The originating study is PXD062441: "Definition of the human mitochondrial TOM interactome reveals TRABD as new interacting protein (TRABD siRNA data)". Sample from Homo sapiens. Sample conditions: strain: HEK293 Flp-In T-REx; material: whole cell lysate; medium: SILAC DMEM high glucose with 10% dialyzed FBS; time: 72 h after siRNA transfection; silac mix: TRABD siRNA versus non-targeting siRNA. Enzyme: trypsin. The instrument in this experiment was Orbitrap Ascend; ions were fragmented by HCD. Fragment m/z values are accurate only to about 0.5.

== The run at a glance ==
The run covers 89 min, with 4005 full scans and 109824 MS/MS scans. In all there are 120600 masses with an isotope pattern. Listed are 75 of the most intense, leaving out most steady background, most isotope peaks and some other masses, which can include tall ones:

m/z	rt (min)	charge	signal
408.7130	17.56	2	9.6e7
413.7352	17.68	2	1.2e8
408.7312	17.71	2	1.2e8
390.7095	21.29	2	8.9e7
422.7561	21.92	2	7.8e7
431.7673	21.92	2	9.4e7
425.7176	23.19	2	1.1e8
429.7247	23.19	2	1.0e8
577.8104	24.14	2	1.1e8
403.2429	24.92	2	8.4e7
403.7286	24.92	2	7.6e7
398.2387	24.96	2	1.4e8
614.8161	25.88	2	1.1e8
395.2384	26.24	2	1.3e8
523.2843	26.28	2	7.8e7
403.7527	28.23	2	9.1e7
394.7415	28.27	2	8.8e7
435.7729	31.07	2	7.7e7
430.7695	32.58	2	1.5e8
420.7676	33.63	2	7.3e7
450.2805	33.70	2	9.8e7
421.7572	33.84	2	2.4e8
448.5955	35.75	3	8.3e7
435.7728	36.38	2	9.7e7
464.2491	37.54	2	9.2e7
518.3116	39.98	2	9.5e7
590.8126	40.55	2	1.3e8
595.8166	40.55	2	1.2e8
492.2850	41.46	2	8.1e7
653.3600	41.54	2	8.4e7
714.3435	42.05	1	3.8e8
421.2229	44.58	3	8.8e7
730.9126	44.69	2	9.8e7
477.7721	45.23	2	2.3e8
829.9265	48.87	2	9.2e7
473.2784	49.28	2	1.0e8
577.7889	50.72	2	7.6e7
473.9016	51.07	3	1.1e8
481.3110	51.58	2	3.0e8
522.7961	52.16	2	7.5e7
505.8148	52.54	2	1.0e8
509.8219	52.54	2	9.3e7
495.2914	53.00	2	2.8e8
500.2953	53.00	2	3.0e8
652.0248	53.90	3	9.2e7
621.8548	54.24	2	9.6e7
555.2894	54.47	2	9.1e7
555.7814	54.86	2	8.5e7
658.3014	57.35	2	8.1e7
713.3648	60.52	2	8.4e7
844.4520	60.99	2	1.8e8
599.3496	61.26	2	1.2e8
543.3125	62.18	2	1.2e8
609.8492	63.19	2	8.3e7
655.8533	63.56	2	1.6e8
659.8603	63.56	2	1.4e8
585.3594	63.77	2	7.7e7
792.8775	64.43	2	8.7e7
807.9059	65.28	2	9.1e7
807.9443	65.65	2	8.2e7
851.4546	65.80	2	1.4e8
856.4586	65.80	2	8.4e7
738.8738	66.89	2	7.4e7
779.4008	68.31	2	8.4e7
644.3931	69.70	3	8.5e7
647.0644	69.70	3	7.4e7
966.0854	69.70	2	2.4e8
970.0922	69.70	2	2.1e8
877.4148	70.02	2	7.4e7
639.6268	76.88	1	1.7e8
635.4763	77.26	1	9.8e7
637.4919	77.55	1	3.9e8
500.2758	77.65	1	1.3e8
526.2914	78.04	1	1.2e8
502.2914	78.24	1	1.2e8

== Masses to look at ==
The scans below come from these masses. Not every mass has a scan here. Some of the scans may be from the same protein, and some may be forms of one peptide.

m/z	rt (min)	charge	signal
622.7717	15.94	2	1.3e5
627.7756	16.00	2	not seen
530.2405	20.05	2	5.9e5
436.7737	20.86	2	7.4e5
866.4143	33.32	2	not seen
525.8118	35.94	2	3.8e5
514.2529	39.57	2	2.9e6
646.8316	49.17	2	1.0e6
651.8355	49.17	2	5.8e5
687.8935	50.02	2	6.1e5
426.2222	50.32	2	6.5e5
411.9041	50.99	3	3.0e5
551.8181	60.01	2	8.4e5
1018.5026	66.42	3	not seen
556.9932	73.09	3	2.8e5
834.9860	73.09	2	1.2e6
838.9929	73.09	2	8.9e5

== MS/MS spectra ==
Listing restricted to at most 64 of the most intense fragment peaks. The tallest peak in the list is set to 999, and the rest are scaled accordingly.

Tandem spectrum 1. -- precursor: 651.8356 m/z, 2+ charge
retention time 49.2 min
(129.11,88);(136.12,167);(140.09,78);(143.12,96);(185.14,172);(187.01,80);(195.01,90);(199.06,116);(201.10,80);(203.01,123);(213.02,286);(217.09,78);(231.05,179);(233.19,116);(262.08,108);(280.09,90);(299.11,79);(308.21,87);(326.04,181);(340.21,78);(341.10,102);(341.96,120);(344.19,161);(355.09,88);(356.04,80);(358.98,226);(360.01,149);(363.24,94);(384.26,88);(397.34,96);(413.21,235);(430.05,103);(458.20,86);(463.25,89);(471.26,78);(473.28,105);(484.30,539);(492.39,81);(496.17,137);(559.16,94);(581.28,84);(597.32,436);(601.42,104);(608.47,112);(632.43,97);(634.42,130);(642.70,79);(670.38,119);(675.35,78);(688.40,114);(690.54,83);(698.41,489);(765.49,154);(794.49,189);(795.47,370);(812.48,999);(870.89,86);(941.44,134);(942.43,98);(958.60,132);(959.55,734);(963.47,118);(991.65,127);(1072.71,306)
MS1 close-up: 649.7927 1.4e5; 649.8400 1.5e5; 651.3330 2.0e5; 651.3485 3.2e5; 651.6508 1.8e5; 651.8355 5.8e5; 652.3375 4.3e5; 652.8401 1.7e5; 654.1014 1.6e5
Best match: ETLFNTLANNR[Label:13C(6)15N(4)]
How sure: very high
Source protein: Nuclear pore complex protein Nup214 (NUP214, P35658)
Annotation: 185.14 y1, 213.02 b2-H2O, 231.05 b2, 299.11 y2, 344.19 b3, 413.21 y3, 463.25 a4, 471.26 y8-H2O^2+, 473.28 b4-H2O, 484.30 y4, 597.32 y5, 642.70 prec-H2O^2+, 688.40 b6-H2O, 698.41 y6, 795.47 y7-NH3, 812.48 y7, 959.55 y8, 1072.71 y9

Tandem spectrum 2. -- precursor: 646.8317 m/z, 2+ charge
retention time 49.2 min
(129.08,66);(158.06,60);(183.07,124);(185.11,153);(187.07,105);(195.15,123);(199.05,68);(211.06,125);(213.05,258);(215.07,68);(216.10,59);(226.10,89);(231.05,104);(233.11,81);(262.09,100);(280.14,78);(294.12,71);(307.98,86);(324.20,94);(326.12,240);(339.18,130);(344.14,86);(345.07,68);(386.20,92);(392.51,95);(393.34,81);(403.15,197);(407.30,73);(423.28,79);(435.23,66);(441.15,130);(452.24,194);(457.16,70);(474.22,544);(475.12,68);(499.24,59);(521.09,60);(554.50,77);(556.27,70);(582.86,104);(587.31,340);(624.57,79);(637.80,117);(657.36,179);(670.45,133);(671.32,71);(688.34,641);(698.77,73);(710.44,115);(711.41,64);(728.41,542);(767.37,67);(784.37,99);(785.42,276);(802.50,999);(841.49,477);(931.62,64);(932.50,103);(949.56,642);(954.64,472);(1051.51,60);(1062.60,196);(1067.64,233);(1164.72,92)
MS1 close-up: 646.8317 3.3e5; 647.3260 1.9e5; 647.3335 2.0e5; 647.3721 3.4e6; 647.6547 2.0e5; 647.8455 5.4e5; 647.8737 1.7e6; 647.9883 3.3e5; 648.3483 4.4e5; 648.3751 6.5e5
Against scan 1, the neutral mass is about 10.01 Da lighter. Recurring here: that scan's b2 and b3. Shifted by that mass: scan 1's y3 to 403.15, y4 to 474.22, y5 to 587.31, y6 to 688.34, y7 to 802.50.
Best match: ETLFNTLANNR
How sure: very high
Source protein: Nuclear pore complex protein Nup214 (NUP214, P35658)
Annotation: 158.06 y1-NH3, 213.05 b2-H2O, 231.05 b2, 294.12 y5^2+, 326.12 b3-H2O, 344.14 b3, 386.20 y3-NH3, 403.15 y3, 457.16 y4-NH3, 474.22 y4, 475.12 y4 isotope, 587.31 y5, 637.80 prec-H2O^2+, 670.45 y6-H2O, 688.34 y6, 784.37 y7-H2O, 785.42 y7-NH3, 802.50 y7, 932.50 y8-NH3, 949.56 y8, 1062.60 y9

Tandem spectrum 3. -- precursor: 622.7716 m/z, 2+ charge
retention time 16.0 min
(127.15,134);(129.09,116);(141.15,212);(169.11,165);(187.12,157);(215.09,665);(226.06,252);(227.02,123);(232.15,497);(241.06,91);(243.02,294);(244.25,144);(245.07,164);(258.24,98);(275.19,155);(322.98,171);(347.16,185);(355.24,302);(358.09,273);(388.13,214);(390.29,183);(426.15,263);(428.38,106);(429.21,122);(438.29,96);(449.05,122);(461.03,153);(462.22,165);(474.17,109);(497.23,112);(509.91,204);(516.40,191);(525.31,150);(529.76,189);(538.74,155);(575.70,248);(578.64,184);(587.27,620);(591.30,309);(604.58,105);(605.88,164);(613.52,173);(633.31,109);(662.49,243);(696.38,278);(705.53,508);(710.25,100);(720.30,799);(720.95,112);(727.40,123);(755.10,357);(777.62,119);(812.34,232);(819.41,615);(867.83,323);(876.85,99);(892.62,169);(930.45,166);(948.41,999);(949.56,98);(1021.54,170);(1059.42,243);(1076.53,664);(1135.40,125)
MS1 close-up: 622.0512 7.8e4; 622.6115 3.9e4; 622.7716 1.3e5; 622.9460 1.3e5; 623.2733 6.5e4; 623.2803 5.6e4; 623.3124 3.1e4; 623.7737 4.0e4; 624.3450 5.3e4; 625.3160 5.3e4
Best match: APQEVEEDDGR
How sure: very high
Source protein: Transforming acidic coiled-coil-containing protein 3 (TACC3, Q9Y6A5)
Annotation: 141.15 a2, 169.11 b2, 215.09 y2-NH3, 232.15 y2, 347.16 y3, 426.15 b4, 462.22 y4, 525.31 b5, 538.74 y9^2+, 587.27 y10^2+, 591.30 y5, 720.30 y6, 819.41 y7, 930.45 y8-H2O, 948.41 y8, 949.56 y8 isotope, 1059.42 y9-NH3, 1076.53 y9

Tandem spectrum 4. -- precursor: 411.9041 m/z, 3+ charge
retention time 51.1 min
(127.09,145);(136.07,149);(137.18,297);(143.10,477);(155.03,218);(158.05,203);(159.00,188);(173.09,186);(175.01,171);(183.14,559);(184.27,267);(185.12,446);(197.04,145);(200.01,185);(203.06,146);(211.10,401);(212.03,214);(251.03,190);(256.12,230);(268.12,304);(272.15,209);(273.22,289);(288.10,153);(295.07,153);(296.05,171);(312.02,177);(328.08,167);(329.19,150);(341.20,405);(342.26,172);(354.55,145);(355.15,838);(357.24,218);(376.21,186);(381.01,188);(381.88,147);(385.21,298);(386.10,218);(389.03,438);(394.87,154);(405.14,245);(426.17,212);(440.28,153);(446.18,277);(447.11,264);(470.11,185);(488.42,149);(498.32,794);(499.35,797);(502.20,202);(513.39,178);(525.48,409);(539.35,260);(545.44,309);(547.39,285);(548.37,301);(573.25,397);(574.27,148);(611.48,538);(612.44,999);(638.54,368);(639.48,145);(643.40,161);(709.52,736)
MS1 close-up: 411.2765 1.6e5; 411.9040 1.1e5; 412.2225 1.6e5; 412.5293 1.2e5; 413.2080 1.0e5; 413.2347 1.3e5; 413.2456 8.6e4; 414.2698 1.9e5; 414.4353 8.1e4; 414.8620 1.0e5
Best match: MVLDHLVIQR[Label:13C(6)15N(4)]
How sure: very high
Source protein: Chromodomain-helicase-DNA-binding protein 1 (CHD1, O14646) (or a close relative)
Annotation: 185.12 y1, 355.15 b6^2+, 405.14 b7^2+, 426.17 y3, 446.18 y7^2+, 525.48 y4, 638.54 y5, 639.48 y5 isotope, 709.52 b6

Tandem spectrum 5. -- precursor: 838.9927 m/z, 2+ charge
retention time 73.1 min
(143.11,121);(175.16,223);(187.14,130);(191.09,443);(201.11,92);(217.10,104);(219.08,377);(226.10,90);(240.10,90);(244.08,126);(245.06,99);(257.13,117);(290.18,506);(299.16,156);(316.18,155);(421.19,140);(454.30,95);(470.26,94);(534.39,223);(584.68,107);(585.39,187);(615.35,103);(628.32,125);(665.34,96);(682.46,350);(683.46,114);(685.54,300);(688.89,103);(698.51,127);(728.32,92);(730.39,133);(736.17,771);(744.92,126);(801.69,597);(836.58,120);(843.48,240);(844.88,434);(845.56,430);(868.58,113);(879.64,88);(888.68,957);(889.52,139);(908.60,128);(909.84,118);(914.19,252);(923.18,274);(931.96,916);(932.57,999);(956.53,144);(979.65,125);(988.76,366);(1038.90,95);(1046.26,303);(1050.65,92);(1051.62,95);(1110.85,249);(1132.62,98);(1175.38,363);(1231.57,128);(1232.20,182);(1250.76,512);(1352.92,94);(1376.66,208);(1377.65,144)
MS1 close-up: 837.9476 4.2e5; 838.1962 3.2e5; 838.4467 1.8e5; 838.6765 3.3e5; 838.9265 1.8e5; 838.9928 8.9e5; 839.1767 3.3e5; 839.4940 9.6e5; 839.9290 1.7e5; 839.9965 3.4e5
Best match: AVQQPDGLAVLGIFLK[Label:13C(6)15N(2)]
How sure: low
Source protein: Carbonic anhydrase 2 (CA2, P00918), if the peptide is right
Annotation: 143.11 a2, 299.16 b3, 585.39 y5, 698.51 y6, 868.58 y8, 979.65 b10, 1038.90 y10, 1132.62 b12-NH3, 1250.76 y12

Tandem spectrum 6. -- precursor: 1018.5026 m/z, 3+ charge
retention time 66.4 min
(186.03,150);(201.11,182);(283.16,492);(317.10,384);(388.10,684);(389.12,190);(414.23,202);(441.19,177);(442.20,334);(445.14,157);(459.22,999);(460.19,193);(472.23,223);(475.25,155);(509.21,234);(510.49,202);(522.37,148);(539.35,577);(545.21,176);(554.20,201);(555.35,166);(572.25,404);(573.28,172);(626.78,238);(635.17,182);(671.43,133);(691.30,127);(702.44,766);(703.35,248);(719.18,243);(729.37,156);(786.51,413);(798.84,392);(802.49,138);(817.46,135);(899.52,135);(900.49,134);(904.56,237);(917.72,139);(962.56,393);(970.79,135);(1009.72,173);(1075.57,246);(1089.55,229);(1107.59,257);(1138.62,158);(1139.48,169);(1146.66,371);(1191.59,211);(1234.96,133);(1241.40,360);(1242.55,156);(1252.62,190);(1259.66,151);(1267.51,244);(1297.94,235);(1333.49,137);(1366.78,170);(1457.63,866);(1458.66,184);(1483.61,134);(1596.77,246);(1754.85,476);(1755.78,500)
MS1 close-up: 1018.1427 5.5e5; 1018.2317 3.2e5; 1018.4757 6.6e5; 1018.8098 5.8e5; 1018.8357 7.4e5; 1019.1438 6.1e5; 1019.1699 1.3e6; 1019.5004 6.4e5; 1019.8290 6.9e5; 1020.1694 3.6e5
Best match: ADH[Carbamidomethyl]QPLTEASYVNLPTIALC[Carbamidomethyl]NTDSPLR
How sure: low
Other possibilities: [Carbamidomethyl]-ADHQPLTEASYVNLPTIALC[Carbamidomethyl]NTDSPLR (very low); AD[Carbamidomethyl]HQPLTEASYVNLPTIALC[Carbamidomethyl]NTDSPLR (very low)
Same sequence; the site is what is uncertain.
Source protein: Small ribosomal subunit protein uS2 (RPSA, P08865) (or a close relative), if the peptide is right
Annotation, taking the likeliest candidate: 472.23 y4, 475.25 b8^2+, 509.21 b4, 554.20 b10^2+, 671.43 y6-NH3, 691.30 a6, 702.44 b6-NH3, 703.35 b6-NH3 isotope, 729.37 y13^2+, 798.84 b14^2+, 802.49 y7, 962.56 y8, 1075.57 y9, 1089.55 b10-H2O, 1107.59 b10, 1146.66 y10, 1252.62 b11-H2O, 1259.66 y11, 1457.63 y13, 1458.66 y13 isotope, 1483.61 b13, 1596.77 b14

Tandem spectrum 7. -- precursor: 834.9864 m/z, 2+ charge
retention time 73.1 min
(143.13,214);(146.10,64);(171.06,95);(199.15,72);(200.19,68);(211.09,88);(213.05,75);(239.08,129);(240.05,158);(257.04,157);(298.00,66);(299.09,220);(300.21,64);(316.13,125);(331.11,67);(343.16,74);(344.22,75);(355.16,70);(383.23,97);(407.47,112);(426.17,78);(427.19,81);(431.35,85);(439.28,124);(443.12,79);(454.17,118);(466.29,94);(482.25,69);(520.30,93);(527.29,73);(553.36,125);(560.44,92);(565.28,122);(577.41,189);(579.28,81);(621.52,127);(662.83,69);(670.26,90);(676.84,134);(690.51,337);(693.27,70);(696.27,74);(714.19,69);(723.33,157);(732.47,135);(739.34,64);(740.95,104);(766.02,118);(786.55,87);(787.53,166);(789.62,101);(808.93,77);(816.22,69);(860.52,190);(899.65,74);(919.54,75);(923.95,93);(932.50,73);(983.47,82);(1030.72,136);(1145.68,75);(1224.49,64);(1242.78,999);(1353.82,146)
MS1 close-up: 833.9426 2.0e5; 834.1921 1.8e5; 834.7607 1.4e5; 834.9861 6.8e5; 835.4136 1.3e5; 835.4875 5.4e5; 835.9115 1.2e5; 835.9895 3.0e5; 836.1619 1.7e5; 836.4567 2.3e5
Best match: AVQQPDGLAVLGIFLK
How sure: very high
Source protein: Carbonic anhydrase 2 (CA2, P00918)
Annotation: 143.13 a2, 171.06 b2, 299.09 b3, 407.47 y3, 427.19 b4, 520.30 y4, 560.44 y5-NH3, 577.41 y5, 690.51 y6, 696.27 b7, 740.95 y14-H2O^2+, 789.62 y7, 860.52 y8, 1030.72 y10, 1145.68 y11, 1242.78 y12, 1353.82 y13-NH3

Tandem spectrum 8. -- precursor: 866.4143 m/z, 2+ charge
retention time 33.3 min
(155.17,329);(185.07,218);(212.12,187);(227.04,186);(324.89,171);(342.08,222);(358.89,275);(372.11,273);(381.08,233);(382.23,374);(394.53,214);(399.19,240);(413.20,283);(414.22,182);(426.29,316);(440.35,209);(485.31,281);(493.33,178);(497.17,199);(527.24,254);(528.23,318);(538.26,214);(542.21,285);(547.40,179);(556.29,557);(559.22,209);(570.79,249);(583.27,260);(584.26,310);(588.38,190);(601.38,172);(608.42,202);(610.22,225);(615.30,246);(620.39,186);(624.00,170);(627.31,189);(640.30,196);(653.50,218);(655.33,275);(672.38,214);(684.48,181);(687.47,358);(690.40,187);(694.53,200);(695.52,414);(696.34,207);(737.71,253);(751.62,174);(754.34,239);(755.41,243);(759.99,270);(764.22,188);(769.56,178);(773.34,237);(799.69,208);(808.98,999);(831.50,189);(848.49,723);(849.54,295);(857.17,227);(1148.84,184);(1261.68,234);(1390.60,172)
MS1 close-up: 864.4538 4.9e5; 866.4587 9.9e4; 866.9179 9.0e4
Best match: DPEEIEK[Label:13C(6)15N(2)]EEQAAAEK[Label:13C(6)15N(2)]
How sure: very high
Source protein: Small ribosomal subunit protein uS2 (RPSA, P08865) (or a close relative)
Annotation: 155.17 y1, 185.07 a2, 342.08 b3, 426.29 y4, 497.17 y5, 556.29 a5, 584.26 b5, 608.42 y6-NH3, 695.52 b6-H2O or y12^2+, 754.34 y7, 808.98 y14^2+, 831.50 b7-H2O, 1148.84 y10, 1261.68 y11, 1390.60 y12

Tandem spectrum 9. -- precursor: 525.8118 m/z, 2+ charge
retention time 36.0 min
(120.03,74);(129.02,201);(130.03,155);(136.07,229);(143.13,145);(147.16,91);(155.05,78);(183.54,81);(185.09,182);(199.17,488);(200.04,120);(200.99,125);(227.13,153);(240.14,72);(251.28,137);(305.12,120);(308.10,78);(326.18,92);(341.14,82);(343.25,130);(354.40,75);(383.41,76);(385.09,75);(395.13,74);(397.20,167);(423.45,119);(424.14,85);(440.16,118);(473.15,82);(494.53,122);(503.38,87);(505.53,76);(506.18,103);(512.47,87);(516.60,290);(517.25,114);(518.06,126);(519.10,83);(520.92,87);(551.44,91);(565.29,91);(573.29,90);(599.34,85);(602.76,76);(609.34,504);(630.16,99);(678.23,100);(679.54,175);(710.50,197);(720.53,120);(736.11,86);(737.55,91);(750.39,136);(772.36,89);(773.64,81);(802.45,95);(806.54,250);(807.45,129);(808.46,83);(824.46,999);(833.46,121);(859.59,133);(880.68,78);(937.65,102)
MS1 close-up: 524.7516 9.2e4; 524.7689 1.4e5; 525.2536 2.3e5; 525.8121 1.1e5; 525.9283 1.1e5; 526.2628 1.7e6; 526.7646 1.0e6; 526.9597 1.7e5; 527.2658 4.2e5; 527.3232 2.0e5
Best match: IINTPEVVR[Label:13C(6)15N(4)]
How sure: very high
Source protein: EH domain-containing protein 1 (EHD1, Q9H4M9)
Annotation: 185.09 y1, 199.17 a2, 227.13 b2, 305.12 y5^2+, 341.14 b3, 383.41 y3, 609.34 y5, 710.50 y6, 750.39 b7-NH3, 824.46 y7, 937.65 y8

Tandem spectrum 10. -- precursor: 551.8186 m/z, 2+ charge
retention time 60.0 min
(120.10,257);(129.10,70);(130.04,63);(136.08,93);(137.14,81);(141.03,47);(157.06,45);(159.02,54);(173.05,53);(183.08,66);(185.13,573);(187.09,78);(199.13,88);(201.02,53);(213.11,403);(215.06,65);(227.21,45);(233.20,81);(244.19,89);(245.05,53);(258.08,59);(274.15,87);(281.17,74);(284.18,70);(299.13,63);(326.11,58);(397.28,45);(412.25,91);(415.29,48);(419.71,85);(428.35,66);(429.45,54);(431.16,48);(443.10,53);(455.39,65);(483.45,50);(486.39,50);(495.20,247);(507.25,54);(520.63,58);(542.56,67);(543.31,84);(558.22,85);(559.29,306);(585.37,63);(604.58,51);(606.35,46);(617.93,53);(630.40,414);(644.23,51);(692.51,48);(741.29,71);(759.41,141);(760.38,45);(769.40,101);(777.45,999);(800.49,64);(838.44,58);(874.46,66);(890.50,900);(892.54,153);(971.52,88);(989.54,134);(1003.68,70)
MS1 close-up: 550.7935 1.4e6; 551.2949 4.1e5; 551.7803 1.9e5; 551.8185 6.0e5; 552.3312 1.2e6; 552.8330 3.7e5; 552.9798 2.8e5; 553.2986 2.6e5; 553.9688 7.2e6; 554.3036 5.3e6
Best match: VLIFSQMVR[Label:13C(6)15N(4)]
How sure: very high
Source protein: Chromodomain-helicase-DNA-binding protein 1 (CHD1, O14646) (or a close relative)
Annotation: 120.10 immonium F, 185.13 y1, 213.11 b2, 284.18 y2, 326.11 b3, 397.28 y3-H2O, 415.29 y3, 455.39 b4-H2O, 543.31 y4, 630.40 y5, 759.41 y6-H2O, 777.45 y6, 890.50 y7, 1003.68 y8

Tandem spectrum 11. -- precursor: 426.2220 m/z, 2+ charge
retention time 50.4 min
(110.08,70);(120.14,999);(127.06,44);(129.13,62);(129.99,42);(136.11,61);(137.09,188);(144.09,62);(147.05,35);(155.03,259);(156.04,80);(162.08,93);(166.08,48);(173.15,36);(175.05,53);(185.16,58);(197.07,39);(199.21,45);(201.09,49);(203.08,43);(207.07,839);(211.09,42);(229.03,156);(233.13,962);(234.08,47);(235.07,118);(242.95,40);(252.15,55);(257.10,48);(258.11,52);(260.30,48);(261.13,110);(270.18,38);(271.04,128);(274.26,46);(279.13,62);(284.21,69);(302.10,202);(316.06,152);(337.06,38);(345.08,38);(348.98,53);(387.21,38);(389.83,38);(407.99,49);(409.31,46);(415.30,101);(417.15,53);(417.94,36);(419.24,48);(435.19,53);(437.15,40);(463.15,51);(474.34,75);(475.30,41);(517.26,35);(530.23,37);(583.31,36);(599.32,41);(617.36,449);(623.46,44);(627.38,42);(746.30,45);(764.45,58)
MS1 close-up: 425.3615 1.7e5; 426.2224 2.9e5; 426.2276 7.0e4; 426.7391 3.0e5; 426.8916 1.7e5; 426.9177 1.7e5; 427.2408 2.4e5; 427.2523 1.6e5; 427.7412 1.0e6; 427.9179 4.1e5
Best match: SFSDLFK[Label:13C(6)15N(2)]
How sure: very high
Source protein: Transforming acidic coiled-coil-containing protein 3 (TACC3, Q9Y6A5)
Annotation: 120.14 immonium F, 137.09 y1-H2O, 155.03 y1, 207.07 a2, 235.07 b2, 284.21 y2-H2O, 302.10 y2, 415.30 y3, 419.24 b4-H2O, 437.15 b4, 530.23 y4, 599.32 y5-H2O, 617.36 y5, 764.45 y6

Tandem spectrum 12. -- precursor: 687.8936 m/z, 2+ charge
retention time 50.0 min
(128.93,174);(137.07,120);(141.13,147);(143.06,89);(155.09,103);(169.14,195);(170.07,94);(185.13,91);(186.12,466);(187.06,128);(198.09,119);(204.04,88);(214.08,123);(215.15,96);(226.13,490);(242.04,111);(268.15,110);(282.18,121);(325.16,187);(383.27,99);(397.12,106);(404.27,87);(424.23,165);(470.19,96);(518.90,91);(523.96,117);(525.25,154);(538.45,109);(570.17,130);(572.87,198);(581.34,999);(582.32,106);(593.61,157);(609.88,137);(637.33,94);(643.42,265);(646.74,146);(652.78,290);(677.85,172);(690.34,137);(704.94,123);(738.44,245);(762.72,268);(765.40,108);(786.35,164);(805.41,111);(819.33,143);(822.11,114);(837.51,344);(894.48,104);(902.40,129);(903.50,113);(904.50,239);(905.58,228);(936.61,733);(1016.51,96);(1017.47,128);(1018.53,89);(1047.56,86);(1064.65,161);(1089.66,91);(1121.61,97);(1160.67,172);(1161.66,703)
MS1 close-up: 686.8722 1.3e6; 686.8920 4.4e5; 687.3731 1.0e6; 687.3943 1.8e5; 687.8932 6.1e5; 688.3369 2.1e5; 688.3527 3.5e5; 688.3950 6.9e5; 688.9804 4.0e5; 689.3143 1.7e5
Best match: NVPQVVNVQELK[Label:13C(6)15N(2)]
How sure: very high
Source protein: Nuclear pore complex protein Nup214 (NUP214, P35658)
Annotation: 137.07 y1-H2O, 155.09 y1, 186.12 a2, 214.08 b2, 268.15 y2, 397.12 y3, 525.25 y4, 538.45 b5, 581.34 y10^2+, 637.33 b6, 738.44 y6, 837.51 y7, 936.61 y8, 1064.65 y9, 1089.66 b10-H2O, 1161.66 y10

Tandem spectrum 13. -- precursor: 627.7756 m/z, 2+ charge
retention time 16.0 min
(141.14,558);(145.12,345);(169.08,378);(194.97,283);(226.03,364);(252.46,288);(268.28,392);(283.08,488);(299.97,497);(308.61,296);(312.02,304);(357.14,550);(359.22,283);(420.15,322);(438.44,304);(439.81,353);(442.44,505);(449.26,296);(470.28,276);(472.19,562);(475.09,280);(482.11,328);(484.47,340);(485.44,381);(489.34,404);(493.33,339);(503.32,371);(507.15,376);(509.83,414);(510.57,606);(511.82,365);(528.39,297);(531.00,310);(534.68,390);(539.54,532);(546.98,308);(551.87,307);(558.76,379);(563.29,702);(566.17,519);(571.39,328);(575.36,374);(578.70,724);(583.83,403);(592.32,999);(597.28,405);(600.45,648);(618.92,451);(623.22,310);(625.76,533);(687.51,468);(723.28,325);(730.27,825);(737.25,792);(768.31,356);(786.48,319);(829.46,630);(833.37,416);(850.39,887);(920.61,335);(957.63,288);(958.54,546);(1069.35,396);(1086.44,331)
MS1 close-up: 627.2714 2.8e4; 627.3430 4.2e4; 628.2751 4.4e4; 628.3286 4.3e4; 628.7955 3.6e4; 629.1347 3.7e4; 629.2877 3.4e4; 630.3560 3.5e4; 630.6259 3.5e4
Relative to scan 3, this peptide measures about 10.01 Da heavier. Recurring here: scan 3's b2. Shifted by that mass: scan 3's y3 to 357.14, y4 to 472.19, y6 to 730.27, y7 to 829.46, y8 to 958.54.
Best match: APQEVEEDDGR[Label:13C(6)15N(4)]
How sure: very high
Source protein: Transforming acidic coiled-coil-containing protein 3 (TACC3, Q9Y6A5)
Annotation: 141.14 a2, 169.08 b2, 357.14 y3, 472.19 y4, 592.32 y10^2+, 618.92 prec-H2O^2+, 730.27 y6, 829.46 y7, 958.54 y8, 1086.44 y9

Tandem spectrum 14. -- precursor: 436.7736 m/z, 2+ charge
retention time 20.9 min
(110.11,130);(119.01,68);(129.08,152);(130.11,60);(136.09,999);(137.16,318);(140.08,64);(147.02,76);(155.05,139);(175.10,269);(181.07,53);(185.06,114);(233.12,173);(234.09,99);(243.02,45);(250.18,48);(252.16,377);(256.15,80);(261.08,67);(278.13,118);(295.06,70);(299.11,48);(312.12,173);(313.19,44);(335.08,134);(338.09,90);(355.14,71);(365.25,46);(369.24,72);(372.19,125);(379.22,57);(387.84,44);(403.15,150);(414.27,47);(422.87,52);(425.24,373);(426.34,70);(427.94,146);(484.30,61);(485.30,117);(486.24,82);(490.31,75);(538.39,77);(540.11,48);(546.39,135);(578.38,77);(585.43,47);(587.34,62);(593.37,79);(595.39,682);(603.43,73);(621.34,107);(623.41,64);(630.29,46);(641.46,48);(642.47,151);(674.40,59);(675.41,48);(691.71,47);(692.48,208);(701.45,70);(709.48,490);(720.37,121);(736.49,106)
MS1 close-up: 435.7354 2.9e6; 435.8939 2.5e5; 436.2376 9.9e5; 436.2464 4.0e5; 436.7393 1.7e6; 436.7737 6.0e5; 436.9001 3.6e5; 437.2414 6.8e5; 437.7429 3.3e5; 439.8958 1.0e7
Best match: K[Label:13C(6)15N(2)]LEEIPK[Label:13C(6)15N(2)]
How sure: high
Source protein: 26S proteasome non-ATPase regulatory subunit 12 (PSMD12, O00232)
Annotation: 155.05 y1, 233.12 b2-NH3, 250.18 b2, 252.16 y2, 312.12 y5^2+, 365.25 y3, 379.22 b3, 427.94 prec-H2O^2+, 490.31 b4-H2O, 603.43 b5-H2O, 621.34 b5, 623.41 y5, 701.45 b6-NH3, 736.49 y6

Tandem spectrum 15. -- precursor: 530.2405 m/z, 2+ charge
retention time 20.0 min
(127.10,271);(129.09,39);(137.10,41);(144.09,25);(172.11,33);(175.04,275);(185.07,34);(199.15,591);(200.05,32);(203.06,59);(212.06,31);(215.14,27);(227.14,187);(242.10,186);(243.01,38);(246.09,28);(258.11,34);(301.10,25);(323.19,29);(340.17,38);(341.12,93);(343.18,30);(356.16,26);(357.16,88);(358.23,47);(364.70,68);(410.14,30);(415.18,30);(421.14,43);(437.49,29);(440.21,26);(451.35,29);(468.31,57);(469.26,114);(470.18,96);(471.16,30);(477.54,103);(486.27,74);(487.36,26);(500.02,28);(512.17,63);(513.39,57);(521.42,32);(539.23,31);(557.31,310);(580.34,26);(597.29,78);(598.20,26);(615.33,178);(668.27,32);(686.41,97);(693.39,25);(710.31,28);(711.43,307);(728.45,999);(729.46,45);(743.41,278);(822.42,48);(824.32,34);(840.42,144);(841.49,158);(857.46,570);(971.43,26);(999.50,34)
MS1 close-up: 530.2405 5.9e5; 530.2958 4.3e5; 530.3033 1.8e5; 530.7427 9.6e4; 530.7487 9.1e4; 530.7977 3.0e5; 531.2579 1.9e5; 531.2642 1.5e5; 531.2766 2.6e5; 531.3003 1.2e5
Best match: AMNGESLDGR[Label:13C(6)15N(4)]
How sure: very high
Source protein: RNA-binding protein 3 (RBM3, P98179)
Annotation: 175.04 a2, 203.06 b2, 242.10 y2, 340.17 y3-NH3, 356.16 b4-H2O, 357.16 y3 or b4-NH3, 539.23 y5-H2O, 557.31 y5, 668.27 y6-H2O, 686.41 y6, 743.41 y7, 840.42 y8-NH3, 857.46 y8, 971.43 y9-NH3

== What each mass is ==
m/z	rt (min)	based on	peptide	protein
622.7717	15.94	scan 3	APQEVEEDDGR	TACC3
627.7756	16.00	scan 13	APQEVEEDDGR[Label:13C(6)15N(4)]	TACC3
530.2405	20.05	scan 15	AMNGESLDGR[Label:13C(6)15N(4)]	RBM3
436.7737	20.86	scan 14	K[Label:13C(6)15N(2)]LEEIPK[Label:13C(6)15N(2)]	PSMD12
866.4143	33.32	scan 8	DPEEIEK[Label:13C(6)15N(2)]EEQAAAEK[Label:13C(6)15N(2)]	RPSA (or a close relative)
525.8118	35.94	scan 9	IINTPEVVR[Label:13C(6)15N(4)]	EHD1
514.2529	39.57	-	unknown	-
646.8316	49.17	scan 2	ETLFNTLANNR	NUP214
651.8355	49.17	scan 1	ETLFNTLANNR[Label:13C(6)15N(4)]	NUP214
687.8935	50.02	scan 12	NVPQVVNVQELK[Label:13C(6)15N(2)]	NUP214
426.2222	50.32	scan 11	SFSDLFK[Label:13C(6)15N(2)]	TACC3
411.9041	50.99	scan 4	MVLDHLVIQR[Label:13C(6)15N(4)]	CHD1 (or a close relative)
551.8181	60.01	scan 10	VLIFSQMVR[Label:13C(6)15N(4)]	CHD1 (or a close relative)
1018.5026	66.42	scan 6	ADH[Carbamidomethyl]QPLTEASYVNLPTIALC[Carbamidomethyl]NTDSPLR (only a guess)	RPSA (or a close relative), if the peptide is right
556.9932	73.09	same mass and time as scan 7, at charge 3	AVQQPDGLAVLGIFLK	CA2
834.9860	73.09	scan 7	AVQQPDGLAVLGIFLK	CA2
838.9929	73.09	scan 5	AVQQPDGLAVLGIFLK[Label:13C(6)15N(2)] (only a guess)	CA2, if the peptide is right

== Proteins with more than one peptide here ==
- Scans 1, 2 and 12: 2 peptides of Nuclear pore complex protein Nup214 (NUP214, P35658). These scans cover residues 855-865 and 1118-1129 of its 2090 residues.
- Scans 3, 11 and 13: 2 peptides of Transforming acidic coiled-coil-containing protein 3 (TACC3, Q9Y6A5). These scans cover residues 377-387 and 721-727 of its 838 residues.
- Scans 4 and 10: 2 peptides of Chromodomain-helicase-DNA-binding protein 1 (CHD1, O14646). These scans cover residues 807-815 and 930-939 of its 1710 residues. Each could also come from a close relative.